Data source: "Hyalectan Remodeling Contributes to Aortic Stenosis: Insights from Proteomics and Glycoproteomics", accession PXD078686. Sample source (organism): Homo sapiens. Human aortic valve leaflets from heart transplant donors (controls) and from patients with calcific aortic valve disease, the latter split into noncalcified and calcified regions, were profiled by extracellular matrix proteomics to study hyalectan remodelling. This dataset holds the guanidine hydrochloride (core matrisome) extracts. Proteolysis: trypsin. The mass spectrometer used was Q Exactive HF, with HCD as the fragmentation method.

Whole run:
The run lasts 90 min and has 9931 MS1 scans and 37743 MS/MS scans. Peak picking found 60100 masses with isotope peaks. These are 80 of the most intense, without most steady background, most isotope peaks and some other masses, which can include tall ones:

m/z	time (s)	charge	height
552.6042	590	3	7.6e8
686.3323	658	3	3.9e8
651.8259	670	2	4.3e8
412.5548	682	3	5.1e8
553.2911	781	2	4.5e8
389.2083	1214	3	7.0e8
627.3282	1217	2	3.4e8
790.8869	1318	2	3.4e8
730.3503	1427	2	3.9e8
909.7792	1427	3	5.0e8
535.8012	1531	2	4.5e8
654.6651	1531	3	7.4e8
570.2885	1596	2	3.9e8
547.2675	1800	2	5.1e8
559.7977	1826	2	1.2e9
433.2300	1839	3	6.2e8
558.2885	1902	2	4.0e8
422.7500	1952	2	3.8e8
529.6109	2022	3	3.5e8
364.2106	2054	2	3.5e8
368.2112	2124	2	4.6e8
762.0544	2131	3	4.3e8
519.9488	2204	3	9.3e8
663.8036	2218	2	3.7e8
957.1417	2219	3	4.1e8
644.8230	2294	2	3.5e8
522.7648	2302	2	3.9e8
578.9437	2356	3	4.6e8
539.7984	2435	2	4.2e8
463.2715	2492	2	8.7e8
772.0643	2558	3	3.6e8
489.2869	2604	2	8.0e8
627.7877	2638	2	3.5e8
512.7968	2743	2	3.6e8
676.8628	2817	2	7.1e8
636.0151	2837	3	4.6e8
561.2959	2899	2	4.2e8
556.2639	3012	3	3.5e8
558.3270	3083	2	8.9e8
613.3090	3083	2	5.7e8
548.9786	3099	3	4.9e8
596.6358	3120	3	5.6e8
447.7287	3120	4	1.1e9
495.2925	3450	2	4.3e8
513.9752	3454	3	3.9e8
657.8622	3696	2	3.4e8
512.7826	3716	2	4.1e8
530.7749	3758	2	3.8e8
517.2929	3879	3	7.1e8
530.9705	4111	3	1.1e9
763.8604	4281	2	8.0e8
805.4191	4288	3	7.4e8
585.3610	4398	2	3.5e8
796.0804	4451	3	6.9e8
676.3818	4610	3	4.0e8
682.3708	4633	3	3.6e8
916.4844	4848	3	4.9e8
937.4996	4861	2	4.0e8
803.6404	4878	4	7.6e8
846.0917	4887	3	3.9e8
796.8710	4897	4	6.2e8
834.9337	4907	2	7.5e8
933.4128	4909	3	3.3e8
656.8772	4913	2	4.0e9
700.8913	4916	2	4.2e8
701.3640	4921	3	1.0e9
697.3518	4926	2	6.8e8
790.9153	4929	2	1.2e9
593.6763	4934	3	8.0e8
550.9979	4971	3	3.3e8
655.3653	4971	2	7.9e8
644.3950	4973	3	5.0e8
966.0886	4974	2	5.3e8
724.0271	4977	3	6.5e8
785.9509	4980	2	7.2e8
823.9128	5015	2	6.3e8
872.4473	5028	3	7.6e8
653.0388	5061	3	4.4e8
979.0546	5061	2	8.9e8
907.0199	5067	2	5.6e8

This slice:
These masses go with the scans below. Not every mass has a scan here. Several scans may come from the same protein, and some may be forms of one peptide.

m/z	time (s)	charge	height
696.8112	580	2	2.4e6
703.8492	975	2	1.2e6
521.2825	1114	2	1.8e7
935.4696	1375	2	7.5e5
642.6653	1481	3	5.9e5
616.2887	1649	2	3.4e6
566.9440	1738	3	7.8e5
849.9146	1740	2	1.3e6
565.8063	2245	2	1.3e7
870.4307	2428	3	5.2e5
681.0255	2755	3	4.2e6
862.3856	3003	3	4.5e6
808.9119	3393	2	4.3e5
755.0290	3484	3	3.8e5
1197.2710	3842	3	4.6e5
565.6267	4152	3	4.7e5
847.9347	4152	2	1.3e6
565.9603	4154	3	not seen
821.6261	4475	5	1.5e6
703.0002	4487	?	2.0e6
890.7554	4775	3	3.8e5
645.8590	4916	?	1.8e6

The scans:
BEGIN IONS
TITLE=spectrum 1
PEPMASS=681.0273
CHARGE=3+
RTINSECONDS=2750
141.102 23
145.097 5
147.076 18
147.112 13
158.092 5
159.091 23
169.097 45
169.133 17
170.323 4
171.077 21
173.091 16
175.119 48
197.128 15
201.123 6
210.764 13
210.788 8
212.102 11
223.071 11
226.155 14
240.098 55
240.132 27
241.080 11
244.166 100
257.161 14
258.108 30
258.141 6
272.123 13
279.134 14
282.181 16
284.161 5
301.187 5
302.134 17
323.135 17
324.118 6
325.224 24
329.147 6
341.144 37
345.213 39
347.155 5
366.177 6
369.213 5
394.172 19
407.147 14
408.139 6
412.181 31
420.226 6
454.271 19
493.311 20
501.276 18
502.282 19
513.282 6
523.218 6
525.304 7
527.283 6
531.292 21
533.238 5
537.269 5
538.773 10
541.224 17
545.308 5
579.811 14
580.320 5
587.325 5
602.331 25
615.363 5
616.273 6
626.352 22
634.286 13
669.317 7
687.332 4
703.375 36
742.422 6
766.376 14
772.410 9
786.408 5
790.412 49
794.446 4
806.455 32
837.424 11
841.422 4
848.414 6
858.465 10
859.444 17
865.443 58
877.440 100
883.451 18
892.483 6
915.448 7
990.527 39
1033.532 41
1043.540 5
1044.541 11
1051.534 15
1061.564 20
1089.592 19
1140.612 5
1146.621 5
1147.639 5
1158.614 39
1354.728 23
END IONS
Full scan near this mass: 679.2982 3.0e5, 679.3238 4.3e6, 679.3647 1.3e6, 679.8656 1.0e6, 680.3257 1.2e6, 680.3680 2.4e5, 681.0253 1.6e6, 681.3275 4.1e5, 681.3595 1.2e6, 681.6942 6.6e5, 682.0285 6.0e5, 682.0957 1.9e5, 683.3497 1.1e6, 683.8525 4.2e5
Interpreted peaks: 141.102 is internal-PA-CO; 145.097 is internal-TA-CO; 147.112 is y1; 159.091 is Imm-W; 169.097 is internal-PA; 169.133 is internal-PV-CO; 173.091 is internal-TA; 197.128 is internal-PV; 201.123 is internal-LS; 226.155 is y2-H2O; 240.098 is b2-H2O; 241.080 is b2-NH3; 244.166 is y2; 258.108 is b2; 282.181 is internal-PAL; 302.134 is internal-TAE; 325.224 is internal-KPV; 341.144 is b3-H2O; 345.213 is y3; 347.155 is internal-SSTA; 369.213 is internal-PALS; 412.181 is b4-H2O; 513.282 is y4-H2O; 531.292 is y4; 541.224 is b5-H2O; 579.811 is y11^2; 602.331 is y5; 669.317 is b6-H2O; 687.332 is b6; 703.375 is y6; 766.376 is b7-H2O; 790.412 is y7; 865.443 is b8-H2O; 877.440 is y8; 883.451 is b8; 892.483 is y17^2; 990.527 is y9; 1033.532 is b10-H2O; 1043.540 is y10-H2O; 1044.541 is y10-NH3; 1051.534 is b10; 1061.564 is y10; 1140.612 is y11-H2O; 1146.621 is b11-H2O; 1158.614 is y11; 1354.728 is y13
Suggested sequence: EQTAEKPVPALSSTAWTPK
Conf.: confident, 99%

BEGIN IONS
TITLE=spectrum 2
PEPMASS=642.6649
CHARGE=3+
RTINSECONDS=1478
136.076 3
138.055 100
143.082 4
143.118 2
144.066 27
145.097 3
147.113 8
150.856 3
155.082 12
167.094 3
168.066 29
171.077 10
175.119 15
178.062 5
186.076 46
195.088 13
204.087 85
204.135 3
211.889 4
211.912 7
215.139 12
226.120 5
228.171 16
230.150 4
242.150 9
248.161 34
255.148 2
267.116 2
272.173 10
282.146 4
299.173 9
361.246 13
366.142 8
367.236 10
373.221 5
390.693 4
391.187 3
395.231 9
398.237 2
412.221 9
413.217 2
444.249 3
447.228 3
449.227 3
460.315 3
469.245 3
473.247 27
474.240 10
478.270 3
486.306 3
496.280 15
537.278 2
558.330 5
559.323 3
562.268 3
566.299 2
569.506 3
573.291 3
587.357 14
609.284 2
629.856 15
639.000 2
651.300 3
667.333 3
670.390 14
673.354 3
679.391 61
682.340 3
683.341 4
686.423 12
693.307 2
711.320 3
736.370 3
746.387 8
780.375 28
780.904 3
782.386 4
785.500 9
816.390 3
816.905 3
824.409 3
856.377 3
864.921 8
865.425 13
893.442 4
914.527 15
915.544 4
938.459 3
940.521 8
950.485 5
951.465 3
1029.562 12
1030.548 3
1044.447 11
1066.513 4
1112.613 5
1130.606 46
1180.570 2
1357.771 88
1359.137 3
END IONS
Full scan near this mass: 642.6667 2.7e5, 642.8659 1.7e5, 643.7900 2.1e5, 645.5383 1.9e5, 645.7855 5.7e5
Interpreted peaks: 138.055 is HexNAc fragment; 144.066 is HexNAc fragment; 168.066 is HexNAc-2H2O; 175.119 is y1; 186.076 is HexNAc-H2O; 204.087 is HexNAc; 215.139 is internal-TL; 228.171 is b2; 230.150 is internal-KT; 255.148 is y2-NH3; 272.173 is y2; 366.142 is HexHexNAc; 373.221 is y3; 444.249 is b4; 486.306 is y4; 573.291 is b5; 587.357 is y5; 629.856 is y11^2; 679.391 is Y0^2; 686.423 is y6; 785.500 is y7; 914.527 is y8; 1029.562 is y9; 1112.613 is y10-H2O; 1130.606 is y10; 1357.771 is Y0
Suggested sequence: VKTDEVVTLTPR and O-linked sugar of composition HexNAc2Hex1 (+568.212 Da), position not fixed by the fragments
Conf.: probable, 90%

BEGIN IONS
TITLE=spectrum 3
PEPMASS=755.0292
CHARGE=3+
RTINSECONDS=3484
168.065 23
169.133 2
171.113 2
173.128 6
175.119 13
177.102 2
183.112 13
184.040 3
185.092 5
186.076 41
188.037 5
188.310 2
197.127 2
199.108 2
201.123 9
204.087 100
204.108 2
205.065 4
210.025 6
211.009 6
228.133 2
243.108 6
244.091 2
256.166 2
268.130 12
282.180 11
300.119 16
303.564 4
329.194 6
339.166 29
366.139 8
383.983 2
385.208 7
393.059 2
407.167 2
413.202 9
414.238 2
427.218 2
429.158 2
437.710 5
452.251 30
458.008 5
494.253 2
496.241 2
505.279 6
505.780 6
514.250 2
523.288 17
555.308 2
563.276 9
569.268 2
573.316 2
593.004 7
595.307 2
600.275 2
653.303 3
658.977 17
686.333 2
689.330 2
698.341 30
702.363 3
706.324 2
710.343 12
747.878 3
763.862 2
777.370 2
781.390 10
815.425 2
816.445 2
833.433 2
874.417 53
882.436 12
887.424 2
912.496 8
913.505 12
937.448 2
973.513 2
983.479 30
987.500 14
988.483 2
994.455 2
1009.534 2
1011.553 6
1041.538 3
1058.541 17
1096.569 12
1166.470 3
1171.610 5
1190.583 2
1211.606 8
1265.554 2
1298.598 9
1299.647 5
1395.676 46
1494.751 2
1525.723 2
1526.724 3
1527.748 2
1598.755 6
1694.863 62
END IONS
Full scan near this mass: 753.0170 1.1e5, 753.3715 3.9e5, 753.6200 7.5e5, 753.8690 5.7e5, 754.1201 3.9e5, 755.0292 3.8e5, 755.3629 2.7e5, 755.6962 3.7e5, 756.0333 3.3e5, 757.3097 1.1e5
Interpreted peaks: 168.065 is HexNAc-2H2O; 169.133 is internal-VP-CO; 173.128 is a2; 175.119 is y1; 183.112 is b2-H2O; 185.092 is internal-PS; 186.076 is HexNAc-H2O; 197.127 is internal-VP; 201.123 is b2; 204.087 is HexNAc; 282.180 is b3-H2O; 300.119 is internal-PSD; 366.139 is HexHexNAc; 385.208 is internal-TVPS; 413.202 is internal-PSDI; 514.250 is internal-PSDIT; 563.276 is y5; 689.330 is y13-H2O^2; 698.341 is y13^2; 710.343 is y6; 747.878 is y14^2; 781.390 is y7; 882.436 is y8; 983.479 is y9; 1096.569 is y10; 1211.606 is y11; 1298.598 is y12; 1395.676 is y13; 1494.751 is y14; 1694.863 is Y0
Suggested sequence: VTVPSDITTAFSSVDR plus O-linked sugar of composition HexNAc2Hex1 (+568.212 Da), site not determined
Conf.: probable, 90%

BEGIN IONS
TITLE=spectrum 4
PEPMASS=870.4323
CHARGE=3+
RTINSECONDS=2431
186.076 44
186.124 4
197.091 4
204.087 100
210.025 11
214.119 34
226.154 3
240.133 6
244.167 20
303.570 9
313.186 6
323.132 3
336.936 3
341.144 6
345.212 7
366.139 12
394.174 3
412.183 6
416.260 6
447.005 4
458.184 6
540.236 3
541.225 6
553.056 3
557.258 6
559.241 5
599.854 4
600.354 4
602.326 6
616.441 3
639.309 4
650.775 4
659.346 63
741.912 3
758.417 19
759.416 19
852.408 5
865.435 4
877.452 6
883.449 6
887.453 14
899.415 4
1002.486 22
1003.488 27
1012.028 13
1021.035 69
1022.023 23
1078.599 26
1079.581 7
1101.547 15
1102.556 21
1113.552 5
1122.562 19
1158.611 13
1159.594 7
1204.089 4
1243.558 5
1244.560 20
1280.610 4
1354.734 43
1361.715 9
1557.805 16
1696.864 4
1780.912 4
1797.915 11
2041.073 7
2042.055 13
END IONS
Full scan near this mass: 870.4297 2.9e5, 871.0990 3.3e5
Interpreted peaks: no assignments
Suggested sequence: no confident match

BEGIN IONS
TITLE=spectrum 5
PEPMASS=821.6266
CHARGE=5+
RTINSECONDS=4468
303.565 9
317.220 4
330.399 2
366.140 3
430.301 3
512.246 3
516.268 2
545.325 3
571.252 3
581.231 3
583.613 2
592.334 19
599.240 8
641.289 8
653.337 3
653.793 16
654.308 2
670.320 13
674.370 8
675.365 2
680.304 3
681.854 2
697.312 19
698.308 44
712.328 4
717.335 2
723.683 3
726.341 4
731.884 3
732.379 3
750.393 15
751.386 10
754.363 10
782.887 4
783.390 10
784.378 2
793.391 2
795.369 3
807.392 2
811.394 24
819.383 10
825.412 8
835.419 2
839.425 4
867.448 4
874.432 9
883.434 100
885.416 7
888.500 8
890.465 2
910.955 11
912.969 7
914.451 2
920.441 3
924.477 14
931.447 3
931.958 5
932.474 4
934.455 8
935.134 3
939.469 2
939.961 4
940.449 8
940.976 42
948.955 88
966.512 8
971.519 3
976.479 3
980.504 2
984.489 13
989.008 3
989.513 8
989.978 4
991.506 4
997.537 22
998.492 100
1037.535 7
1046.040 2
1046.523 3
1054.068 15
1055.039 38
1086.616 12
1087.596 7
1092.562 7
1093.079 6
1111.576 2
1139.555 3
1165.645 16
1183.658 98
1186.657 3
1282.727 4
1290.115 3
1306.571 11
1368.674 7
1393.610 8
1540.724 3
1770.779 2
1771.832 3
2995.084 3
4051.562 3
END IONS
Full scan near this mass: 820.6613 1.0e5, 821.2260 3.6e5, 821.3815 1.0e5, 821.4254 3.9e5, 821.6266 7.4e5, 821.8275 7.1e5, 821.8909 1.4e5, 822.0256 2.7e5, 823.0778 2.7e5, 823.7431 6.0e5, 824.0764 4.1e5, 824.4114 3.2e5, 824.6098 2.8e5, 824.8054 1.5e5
Interpreted peaks: 317.220 is y3; 430.301 is y4; 545.325 is y5; 592.334 is y11^2; 674.370 is y6; 731.884 is b13^2; 732.379 is b13^2 M+1; 839.425 is y16-NH3^2; 874.432 is b16-H2O^2; 883.434 is b16^2; 888.500 is y8; 914.451 is y26^3; 932.474 is y18-NH3^2; 939.961 is b17-H2O^2; 940.449 is b17-NH3^2; 940.976 is y18^2; 948.955 is b17^2; 989.008 is y19-NH3^2; 989.513 is y19-NH3^2 M+1; 989.978 is b18-NH3^2; 997.537 is y19^2; 998.492 is b18^2; 1046.040 is b19-H2O^2; 1046.523 is b19-NH3^2; 1054.068 is y20^2; 1055.039 is b19^2; 1086.616 is y10; 1111.576 is b20^2; 1165.645 is y11-H2O; 1183.658 is y11; 1282.727 is y12; 1290.115 is b24-NH3^2
Suggested sequence: KPPLIDREPGEETTSDMVIIGESTSHVPPTTLEDIVAK with an M+2 precursor
Conf.: probable, 90%

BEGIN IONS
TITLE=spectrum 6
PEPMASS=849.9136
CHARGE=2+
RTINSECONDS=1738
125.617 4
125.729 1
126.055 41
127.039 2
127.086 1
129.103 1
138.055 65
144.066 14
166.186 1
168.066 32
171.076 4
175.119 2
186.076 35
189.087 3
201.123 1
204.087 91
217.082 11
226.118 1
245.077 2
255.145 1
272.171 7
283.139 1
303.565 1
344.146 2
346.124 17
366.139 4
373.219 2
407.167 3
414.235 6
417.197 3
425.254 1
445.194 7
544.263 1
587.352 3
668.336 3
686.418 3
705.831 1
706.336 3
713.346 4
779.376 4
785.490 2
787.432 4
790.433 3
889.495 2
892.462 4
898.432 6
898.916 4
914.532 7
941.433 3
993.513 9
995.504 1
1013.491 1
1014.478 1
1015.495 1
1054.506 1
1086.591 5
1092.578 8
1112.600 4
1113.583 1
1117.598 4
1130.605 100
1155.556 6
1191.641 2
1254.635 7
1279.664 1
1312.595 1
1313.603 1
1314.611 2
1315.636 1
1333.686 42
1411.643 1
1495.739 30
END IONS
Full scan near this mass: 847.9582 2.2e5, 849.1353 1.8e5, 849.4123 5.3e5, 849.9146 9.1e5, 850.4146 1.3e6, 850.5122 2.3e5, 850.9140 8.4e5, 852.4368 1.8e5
Interpreted peaks: 138.055 is HexNAc fragment; 144.066 is HexNAc fragment; 168.066 is HexNAc-2H2O; 175.119 is y1; 186.076 is HexNAc-H2O; 189.087 is a2; 201.123 is internal-VT; 204.087 is HexNAc; 217.082 is b2; 245.077 is internal-DE; 255.145 is y2-NH3; 272.171 is y2; 344.146 is internal-DEV; 346.124 is b3; 366.139 is HexHexNAc; 373.219 is y3; 417.197 is a4; 445.194 is b4; 544.263 is b5; 587.352 is y5; 686.418 is y6; 785.490 is y7; 914.532 is y8; 1130.605 is Y0; 1333.686 is Y1
Suggested sequence: TDEVVTLTPR with O-linked sugar of composition HexNAc2Hex1 (+568.212 Da) (unlocalised)
Conf.: probable, 90%

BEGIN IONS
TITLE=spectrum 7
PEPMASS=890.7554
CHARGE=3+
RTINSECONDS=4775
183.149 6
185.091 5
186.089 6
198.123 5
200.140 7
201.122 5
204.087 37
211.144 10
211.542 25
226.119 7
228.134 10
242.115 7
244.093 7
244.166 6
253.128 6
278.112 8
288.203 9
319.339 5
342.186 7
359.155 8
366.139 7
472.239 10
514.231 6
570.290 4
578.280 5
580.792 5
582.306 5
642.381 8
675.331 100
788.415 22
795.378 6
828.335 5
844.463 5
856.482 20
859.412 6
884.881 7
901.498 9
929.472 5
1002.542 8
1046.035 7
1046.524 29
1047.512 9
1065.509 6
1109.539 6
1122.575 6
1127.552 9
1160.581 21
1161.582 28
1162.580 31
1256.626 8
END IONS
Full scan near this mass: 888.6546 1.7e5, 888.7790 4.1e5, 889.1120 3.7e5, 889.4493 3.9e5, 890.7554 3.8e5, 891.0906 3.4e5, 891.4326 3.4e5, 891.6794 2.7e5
Interpreted peaks: 226.119 is b2-H2O; 244.093 is internal-DGA; 359.155 is b3; 472.239 is b4; 578.280 is y5; 675.331 is y6; 788.415 is y7; 884.881 is b16^2; 901.498 is y8; 1002.542 is y9
Suggested sequence: DKDIPSFTEDGADEFTLIPDSTQK with an M+1 precursor
Conf.: probable, 90%

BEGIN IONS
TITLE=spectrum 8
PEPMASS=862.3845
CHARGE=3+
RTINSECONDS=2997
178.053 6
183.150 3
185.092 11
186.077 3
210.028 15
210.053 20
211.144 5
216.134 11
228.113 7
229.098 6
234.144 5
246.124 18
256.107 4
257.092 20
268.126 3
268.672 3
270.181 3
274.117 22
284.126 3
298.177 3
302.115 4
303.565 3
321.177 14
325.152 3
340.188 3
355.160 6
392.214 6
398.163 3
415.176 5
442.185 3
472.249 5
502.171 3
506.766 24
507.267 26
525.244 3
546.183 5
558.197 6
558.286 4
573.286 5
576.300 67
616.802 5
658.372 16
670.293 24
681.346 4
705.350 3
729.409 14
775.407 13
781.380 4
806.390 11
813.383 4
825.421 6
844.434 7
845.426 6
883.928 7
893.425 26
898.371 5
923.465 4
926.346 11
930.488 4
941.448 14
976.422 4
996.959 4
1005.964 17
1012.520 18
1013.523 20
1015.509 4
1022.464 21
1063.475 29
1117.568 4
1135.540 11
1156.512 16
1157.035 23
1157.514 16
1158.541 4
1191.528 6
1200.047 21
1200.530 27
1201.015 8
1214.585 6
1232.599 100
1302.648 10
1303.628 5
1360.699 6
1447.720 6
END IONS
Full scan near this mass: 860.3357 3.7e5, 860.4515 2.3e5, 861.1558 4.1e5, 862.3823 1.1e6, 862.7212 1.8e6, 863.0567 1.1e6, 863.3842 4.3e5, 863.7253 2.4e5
Interpreted peaks: 216.134 is y2-H2O; 234.144 is y2; 246.124 is a2; 256.107 is b2-H2O; 274.117 is b2; 321.177 is y3; 340.188 is internal-PLE; 392.214 is y4; 442.185 is b3-H2O; 546.183 is internal-WDED; 558.286 is y6-H2O; 576.300 is y6; 616.802 is y12^2; 705.350 is y7; 806.390 is y8; 825.421 is y16^2; 893.425 is y9; 1022.464 is y10; 1135.540 is y11; 1214.585 is y12-H2O; 1232.599 is y12; 1360.699 is y13; 1447.720 is y14
Suggested sequence: WSWDEDN[Deamidated]TTSKPLESTEPSASSK with an M+2 precursor
Conf.: probable, 85%

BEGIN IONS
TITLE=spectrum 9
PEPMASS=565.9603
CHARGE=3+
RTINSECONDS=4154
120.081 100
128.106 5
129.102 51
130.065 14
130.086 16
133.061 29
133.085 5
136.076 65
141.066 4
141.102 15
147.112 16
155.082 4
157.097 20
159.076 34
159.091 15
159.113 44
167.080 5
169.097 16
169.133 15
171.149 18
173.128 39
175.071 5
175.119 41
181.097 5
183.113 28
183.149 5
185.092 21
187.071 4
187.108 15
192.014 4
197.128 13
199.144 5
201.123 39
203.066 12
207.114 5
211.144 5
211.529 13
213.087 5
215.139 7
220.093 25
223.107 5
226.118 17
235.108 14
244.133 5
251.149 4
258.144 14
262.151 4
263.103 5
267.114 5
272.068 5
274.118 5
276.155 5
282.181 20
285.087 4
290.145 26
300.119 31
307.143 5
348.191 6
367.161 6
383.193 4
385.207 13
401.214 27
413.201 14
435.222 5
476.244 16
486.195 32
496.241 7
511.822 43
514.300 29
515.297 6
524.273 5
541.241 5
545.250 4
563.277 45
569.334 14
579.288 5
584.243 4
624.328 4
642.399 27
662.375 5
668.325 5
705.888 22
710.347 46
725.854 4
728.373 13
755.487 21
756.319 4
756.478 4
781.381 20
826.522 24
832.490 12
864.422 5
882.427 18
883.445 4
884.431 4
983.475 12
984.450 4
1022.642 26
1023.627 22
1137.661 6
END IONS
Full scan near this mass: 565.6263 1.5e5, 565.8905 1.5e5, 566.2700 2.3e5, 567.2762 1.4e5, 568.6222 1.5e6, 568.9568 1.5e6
Interpreted peaks: 120.081 is Imm-F; 173.128 is a2; 175.119 is y1; 183.113 is b2-H2O; 201.123 is b2; 282.181 is b3-H2O; 290.145 is y2; 300.119 is internal-PSD; 385.207 is internal-TVPS; 413.201 is internal-PSDI; 476.244 is y4; 563.277 is y5; 710.347 is y6; 781.381 is y7; 864.422 is y8-H2O; 882.427 is y8; 983.475 is y9
Suggested sequence: VTVPSDITTAFSSVDR with an M+1 precursor
Conf.: confident, 99%

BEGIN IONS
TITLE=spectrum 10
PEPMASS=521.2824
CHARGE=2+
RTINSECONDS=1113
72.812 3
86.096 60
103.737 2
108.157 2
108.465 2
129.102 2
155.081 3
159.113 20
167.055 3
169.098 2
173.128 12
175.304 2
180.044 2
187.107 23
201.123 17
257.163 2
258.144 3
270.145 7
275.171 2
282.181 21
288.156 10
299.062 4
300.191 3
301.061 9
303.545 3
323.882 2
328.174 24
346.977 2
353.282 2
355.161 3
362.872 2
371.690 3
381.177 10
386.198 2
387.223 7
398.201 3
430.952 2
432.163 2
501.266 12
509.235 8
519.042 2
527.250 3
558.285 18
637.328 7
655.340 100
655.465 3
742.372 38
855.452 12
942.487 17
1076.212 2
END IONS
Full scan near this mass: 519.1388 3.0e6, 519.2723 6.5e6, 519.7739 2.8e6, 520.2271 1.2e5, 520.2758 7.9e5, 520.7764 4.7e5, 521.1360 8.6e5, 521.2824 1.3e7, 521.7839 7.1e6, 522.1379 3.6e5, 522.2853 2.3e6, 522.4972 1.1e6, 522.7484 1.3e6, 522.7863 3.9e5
Interpreted peaks: 86.096 is Imm-L/I; 129.102 is y1-H2O; 155.081 is internal-PG; 159.113 is a2; 169.098 is b2-H2O; 173.128 is internal-SL-CO; 187.107 is b2; 201.123 is internal-SL; 258.144 is y2-NH3; 270.145 is internal-SLS-H2O; 275.171 is y2; 282.181 is b3-H2O; 288.156 is internal-SLS; 300.191 is b3; 328.174 is y6^2; 355.161 is internal-PEQ; 371.690 is y7^2; 381.177 is internal-PGPE; 387.223 is b4; 501.266 is y4; 509.235 is internal-PGPEQ; 558.285 is y5; 637.328 is y6-H2O; 655.340 is y6; 742.372 is y7; 855.452 is y8; 942.487 is y9
Suggested sequence: VSLSPGPEQK
Conf.: confident, 99%

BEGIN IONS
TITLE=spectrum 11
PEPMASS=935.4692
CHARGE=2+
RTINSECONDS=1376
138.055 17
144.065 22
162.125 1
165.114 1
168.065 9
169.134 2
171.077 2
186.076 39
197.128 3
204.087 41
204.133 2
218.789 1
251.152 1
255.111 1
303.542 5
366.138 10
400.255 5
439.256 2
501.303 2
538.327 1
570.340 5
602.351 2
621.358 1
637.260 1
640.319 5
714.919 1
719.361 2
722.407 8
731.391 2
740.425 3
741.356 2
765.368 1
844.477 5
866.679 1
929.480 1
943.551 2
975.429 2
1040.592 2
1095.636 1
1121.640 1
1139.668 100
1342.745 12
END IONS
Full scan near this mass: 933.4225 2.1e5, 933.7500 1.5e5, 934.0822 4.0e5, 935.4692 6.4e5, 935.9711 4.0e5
Interpreted peaks: 138.055 is HexNAc fragment; 144.065 is HexNAc fragment; 168.065 is HexNAc-2H2O; 169.134 is a2; 186.076 is HexNAc-H2O; 197.128 is b2; 204.087 is HexNAc; 204.133 is y2; 251.152 is y5^2; 366.138 is HexHexNAc; 400.255 is y4; 439.256 is internal-PVLE; 501.303 is y5; 538.327 is b5; 570.340 is Y0^2; 602.351 is y6; 621.358 is b6-H2O; 722.407 is b7-H2O; 731.391 is y7; 740.425 is b7; 844.477 is y8; 943.551 is y9; 1040.592 is y10; 1139.668 is Y0; 1342.745 is Y1
Suggested sequence: VPVLETTPVGK and O-linked sugar of composition HexNAc2Hex2 (+730.264 Da), position not fixed by the fragments
Conf.: probable, 90%

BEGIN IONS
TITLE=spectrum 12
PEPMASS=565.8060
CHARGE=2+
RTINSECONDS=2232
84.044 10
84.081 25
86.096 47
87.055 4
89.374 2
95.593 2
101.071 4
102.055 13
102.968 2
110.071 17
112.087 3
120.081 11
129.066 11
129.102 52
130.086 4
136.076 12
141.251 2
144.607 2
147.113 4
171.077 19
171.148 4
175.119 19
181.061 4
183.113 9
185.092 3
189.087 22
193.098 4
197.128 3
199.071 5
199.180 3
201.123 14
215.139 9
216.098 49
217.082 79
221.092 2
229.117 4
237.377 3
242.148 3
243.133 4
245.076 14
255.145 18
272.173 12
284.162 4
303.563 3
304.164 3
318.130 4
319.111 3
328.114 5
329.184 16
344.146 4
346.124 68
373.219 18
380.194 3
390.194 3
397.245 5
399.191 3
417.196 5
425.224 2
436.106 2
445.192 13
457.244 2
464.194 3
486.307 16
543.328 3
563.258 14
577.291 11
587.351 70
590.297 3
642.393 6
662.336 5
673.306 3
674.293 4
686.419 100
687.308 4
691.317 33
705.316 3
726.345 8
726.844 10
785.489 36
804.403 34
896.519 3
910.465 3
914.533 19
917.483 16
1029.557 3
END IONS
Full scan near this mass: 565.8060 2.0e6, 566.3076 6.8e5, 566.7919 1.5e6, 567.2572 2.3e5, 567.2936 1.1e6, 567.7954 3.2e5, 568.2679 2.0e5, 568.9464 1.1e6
Interpreted peaks: 84.044 is Imm-E-H2O; 86.096 is Imm-L/I; 102.055 is Imm-E; 112.087 is Imm-R-NH3; 175.119 is y1; 183.113 is internal-VT-H2O; 189.087 is a2; 197.128 is internal-TL-H2O; 199.071 is b2-H2O; 201.123 is internal-VT; 215.139 is internal-TL; 217.082 is b2; 229.117 is internal-EV; 245.076 is internal-DE; 255.145 is y2-NH3; 272.173 is y2; 318.130 is a3; 328.114 is b3-H2O; 344.146 is internal-DEV; 346.124 is b3; 373.219 is y3; 417.196 is a4; 445.192 is b4; 486.307 is y4; 587.351 is y5; 686.419 is y6; 785.489 is y7; 896.519 is y8-H2O; 914.533 is y8; 1029.557 is y9
Suggested sequence: TDEVVTLTPR
Conf.: confident, 99%
Probably mixed in: TNLLQVC[Carbamidomethyl]ER/2 at m/z 566.79, with 216.098 is b2; 304.164 is y2; 329.184 is b3; 464.194 is y3; 563.258 is y4; 691.317 is y5; 804.403 is y6; 917.483 is y7

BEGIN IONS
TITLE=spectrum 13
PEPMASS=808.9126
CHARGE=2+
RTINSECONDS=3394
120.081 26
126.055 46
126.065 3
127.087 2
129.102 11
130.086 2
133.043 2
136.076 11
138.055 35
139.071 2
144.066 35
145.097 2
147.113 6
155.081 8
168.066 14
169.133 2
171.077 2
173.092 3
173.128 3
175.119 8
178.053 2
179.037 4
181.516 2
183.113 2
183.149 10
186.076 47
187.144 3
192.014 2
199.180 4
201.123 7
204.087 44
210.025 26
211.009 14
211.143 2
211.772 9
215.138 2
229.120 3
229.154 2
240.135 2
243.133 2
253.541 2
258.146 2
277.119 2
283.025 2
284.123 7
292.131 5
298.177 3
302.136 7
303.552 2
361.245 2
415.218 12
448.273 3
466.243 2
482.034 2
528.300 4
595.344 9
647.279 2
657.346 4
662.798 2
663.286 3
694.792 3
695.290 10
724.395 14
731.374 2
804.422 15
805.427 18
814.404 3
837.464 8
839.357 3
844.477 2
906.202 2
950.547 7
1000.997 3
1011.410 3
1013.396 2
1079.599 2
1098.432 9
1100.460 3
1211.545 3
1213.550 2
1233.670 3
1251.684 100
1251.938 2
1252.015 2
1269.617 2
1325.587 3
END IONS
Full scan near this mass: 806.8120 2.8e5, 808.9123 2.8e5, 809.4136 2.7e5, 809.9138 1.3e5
Interpreted peaks: 120.081 is Imm-F; 129.102 is y1-H2O; 130.086 is y1-NH3; 138.055 is HexNAc fragment; 144.066 is HexNAc fragment; 145.097 is a2; 147.113 is y1; 155.081 is b2-H2O; 168.066 is HexNAc-2H2O; 173.092 is b2; 186.076 is HexNAc-H2O; 187.144 is internal-TI-CO; 204.087 is HexNAc; 215.138 is internal-TI; 243.133 is internal-EL; 277.119 is internal-EF; 284.123 is b3-H2O; 298.177 is y5^2; 302.136 is b3; 361.245 is y3; 415.218 is b4; 448.273 is y4; 528.300 is b5; 595.344 is y5; 657.346 is b6; 724.395 is y6; 804.422 is b7; 837.464 is y7; 950.547 is y8; 1079.599 is y9; 1251.684 is Y0
Suggested sequence: ATELIEFSTIK and O-linked sugar of composition HexNAc1Hex1 (+365.132 Da), position not fixed by the fragments
Conf.: probable, 90%

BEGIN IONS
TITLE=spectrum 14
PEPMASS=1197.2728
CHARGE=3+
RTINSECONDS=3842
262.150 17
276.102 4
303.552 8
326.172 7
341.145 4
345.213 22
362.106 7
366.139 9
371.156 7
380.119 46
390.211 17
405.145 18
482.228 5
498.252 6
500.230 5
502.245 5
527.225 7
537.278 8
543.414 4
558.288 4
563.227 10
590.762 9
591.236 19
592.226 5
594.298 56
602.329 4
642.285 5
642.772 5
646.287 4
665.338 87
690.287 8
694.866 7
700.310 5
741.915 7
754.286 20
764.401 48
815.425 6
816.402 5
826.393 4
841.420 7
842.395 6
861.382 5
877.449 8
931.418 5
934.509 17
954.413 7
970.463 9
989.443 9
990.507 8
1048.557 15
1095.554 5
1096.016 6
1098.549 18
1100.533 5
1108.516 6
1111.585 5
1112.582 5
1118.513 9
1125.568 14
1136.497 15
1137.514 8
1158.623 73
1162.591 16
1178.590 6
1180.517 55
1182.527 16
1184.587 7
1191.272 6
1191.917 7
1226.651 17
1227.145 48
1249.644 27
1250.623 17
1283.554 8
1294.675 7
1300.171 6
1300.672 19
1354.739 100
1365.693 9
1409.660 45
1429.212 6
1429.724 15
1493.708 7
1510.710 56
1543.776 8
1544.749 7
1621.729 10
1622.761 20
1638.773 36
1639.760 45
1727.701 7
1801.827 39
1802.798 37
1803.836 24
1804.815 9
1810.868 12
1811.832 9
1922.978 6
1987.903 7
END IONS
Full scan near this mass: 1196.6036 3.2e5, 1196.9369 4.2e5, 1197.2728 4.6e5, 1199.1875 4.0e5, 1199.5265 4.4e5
Interpreted peaks: 326.172 is b3-H2O; 345.213 is y3; 502.245 is b5; 602.329 is y5; 741.915 is y14^2; 842.395 is b8-H2O; 877.449 is y8; 989.443 is b9; 990.507 is y9; 1108.516 is b19-H2O^2; 1118.513 is b10-H2O; 1136.497 is b10; 1158.623 is y11; 1226.651 is y22^2; 1227.145 is y22^2 M+1; 1300.171 is y23^2; 1300.672 is y23^2 M+1; 1354.739 is y13; 1429.212 is y25^2; 1429.724 is y25^2 M+1; 1543.776 is y27^2; 1804.815 is b15
Suggested sequence: ITEGTTQEEFPWKEQTAEKPVPALSSTAWTPK with an M+2 precursor
Conf.: probable, 90%

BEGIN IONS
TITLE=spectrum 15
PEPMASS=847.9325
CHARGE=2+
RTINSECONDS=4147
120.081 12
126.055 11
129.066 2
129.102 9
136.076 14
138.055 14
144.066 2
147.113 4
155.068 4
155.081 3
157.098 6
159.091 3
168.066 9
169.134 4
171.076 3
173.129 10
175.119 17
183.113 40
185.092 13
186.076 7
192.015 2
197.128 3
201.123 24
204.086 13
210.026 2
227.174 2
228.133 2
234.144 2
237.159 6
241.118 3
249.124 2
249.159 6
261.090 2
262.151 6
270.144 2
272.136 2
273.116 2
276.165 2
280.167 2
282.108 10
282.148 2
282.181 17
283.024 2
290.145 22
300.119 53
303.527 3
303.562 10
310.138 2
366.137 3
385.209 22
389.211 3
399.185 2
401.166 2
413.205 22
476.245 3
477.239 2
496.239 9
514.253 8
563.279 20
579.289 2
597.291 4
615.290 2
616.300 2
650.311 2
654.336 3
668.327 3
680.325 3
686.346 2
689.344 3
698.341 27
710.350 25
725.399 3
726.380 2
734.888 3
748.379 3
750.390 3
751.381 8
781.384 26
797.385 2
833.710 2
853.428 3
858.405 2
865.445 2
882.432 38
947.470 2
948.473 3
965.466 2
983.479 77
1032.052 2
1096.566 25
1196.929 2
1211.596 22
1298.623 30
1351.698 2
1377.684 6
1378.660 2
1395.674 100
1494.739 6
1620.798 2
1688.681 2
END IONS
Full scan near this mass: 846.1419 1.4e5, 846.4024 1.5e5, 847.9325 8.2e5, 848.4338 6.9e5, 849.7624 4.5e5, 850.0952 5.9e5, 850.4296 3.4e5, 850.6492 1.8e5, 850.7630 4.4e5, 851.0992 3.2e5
Interpreted peaks: 120.081 is Imm-F; 157.098 is internal-PS-CO; 169.134 is internal-VP-CO; 173.129 is a2; 175.119 is y1; 183.113 is b2-H2O; 185.092 is internal-PS; 197.128 is internal-VP; 201.123 is b2; 272.136 is y2-H2O; 273.116 is y2-NH3; 282.108 is internal-PSD-H2O; 282.181 is b3-H2O; 290.145 is y2; 300.119 is internal-PSD; 385.209 is internal-TVPS; 389.211 is y3; 399.185 is internal-VPSD; 413.205 is internal-PSDI; 476.245 is y4; 514.253 is internal-PSDIT; 563.279 is y5; 597.291 is y11-H2O^2; 698.341 is y13^2; 710.350 is y6; 781.384 is y7; 882.432 is y8; 965.466 is y9-H2O; 983.479 is y9; 1096.566 is y10; 1211.596 is y11; 1298.623 is y12; 1378.660 is y13-NH3; 1395.674 is y13; 1494.739 is y14
Suggested sequence: VTVPSDITTAFSSVDR
Conf.: confident, 99%

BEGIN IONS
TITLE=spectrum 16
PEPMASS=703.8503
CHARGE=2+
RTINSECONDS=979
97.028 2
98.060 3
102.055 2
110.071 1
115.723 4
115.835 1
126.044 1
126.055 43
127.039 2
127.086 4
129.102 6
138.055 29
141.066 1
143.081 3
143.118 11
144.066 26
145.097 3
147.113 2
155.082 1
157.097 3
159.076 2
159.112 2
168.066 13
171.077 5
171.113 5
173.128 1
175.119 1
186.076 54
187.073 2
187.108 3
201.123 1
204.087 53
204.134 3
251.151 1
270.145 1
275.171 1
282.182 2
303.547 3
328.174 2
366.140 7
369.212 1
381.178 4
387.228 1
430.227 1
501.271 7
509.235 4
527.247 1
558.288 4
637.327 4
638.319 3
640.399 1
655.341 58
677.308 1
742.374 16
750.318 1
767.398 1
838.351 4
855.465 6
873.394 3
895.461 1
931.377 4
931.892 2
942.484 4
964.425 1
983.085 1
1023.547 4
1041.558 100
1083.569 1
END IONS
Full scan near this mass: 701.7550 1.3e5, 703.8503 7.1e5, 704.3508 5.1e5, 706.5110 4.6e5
Interpreted peaks: 102.055 is Imm-E; 127.086 is internal-PG-CO; 129.102 is y1-H2O; 138.055 is HexNAc fragment; 144.066 is HexNAc fragment; 147.113 is y1; 155.082 is internal-PG; 159.112 is a2; 168.066 is HexNAc-2H2O; 173.128 is internal-SL-CO; 186.076 is HexNAc-H2O; 187.108 is b2; 201.123 is internal-SL; 204.087 is HexNAc; 275.171 is y2; 282.182 is b3-H2O; 328.174 is y6^2; 366.140 is HexHexNAc; 369.212 is b4-H2O; 381.178 is internal-PGPE; 387.228 is b4; 501.271 is y4; 509.235 is internal-PGPEQ; 558.288 is y5; 637.327 is y6-H2O; 638.319 is y6-NH3; 655.341 is y6; 742.374 is y7; 767.398 is b8; 855.465 is y8; 895.461 is b9; 942.484 is y9; 1041.558 is Y0
Suggested sequence: VSLSPGPEQK, carrying O-linked sugar of composition HexNAc1Hex1 (+365.132 Da) at an undetermined site
Conf.: probable, 90%

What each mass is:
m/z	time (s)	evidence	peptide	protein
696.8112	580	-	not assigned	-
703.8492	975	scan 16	VSLSPGPEQK and O-linked sugar of composition HexNAc1Hex1 (+365.132 Da), position not fixed by the fragments	VCAN
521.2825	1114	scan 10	VSLSPGPEQK	VCAN
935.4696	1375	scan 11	VPVLETTPVGK + O-linked sugar of composition HexNAc2Hex2 (+730.264 Da) (site open)	VCAN
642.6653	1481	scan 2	VKTDEVVTLTPR with O-linked sugar of composition HexNAc2Hex1 (+568.212 Da); the site is not settled	VCAN
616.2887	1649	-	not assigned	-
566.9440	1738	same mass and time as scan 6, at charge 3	TDEVVTLTPR with O-linked sugar of composition HexNAc2Hex1 (+568.212 Da) (unlocalised)	VCAN
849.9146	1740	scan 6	TDEVVTLTPR plus O-linked sugar of composition HexNAc2Hex1 (+568.212 Da), site not determined	VCAN
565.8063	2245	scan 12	TDEVVTLTPR	VCAN
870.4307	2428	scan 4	not assigned	-
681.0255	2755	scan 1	EQTAEKPVPALSSTAWTPK	VCAN
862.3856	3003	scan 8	WSWDEDN[Deamidated]TTSKPLESTEPSASSK with an M+2 precursor	VCAN
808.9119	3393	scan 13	ATELIEFSTIK with O-linked sugar of composition HexNAc1Hex1 (+365.132 Da) (unlocalised)	VCAN
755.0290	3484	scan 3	VTVPSDITTAFSSVDR + O-linked sugar of composition HexNAc2Hex1 (+568.212 Da) (site open)	VCAN
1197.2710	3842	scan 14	ITEGTTQEEFPWKEQTAEKPVPALSSTAWTPK with an M+2 precursor	VCAN
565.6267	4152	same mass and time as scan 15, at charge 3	VTVPSDITTAFSSVDR	VCAN
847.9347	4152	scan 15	VTVPSDITTAFSSVDR	VCAN
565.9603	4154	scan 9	VTVPSDITTAFSSVDR with an M+1 precursor	VCAN
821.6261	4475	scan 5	KPPLIDREPGEETTSDMVIIGESTSHVPPTTLEDIVAK with an M+2 precursor	VCAN
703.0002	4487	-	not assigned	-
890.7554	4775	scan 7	DKDIPSFTEDGADEFTLIPDSTQK with an M+1 precursor	VCAN
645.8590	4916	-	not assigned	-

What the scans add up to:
- Scans 1, 2, 3, 5, 6, 7, 8, 9, 10, 11, 12, 13, 14, 15 and 16: 11 peptides of Versican core protein (VCAN, P13611). These scans cover residues 803-825, 840-863, 1026-1057, 1087-1097, 1114-1125, 1130-1139, 1190-1216 and 1232-1269 of its 3396 residues.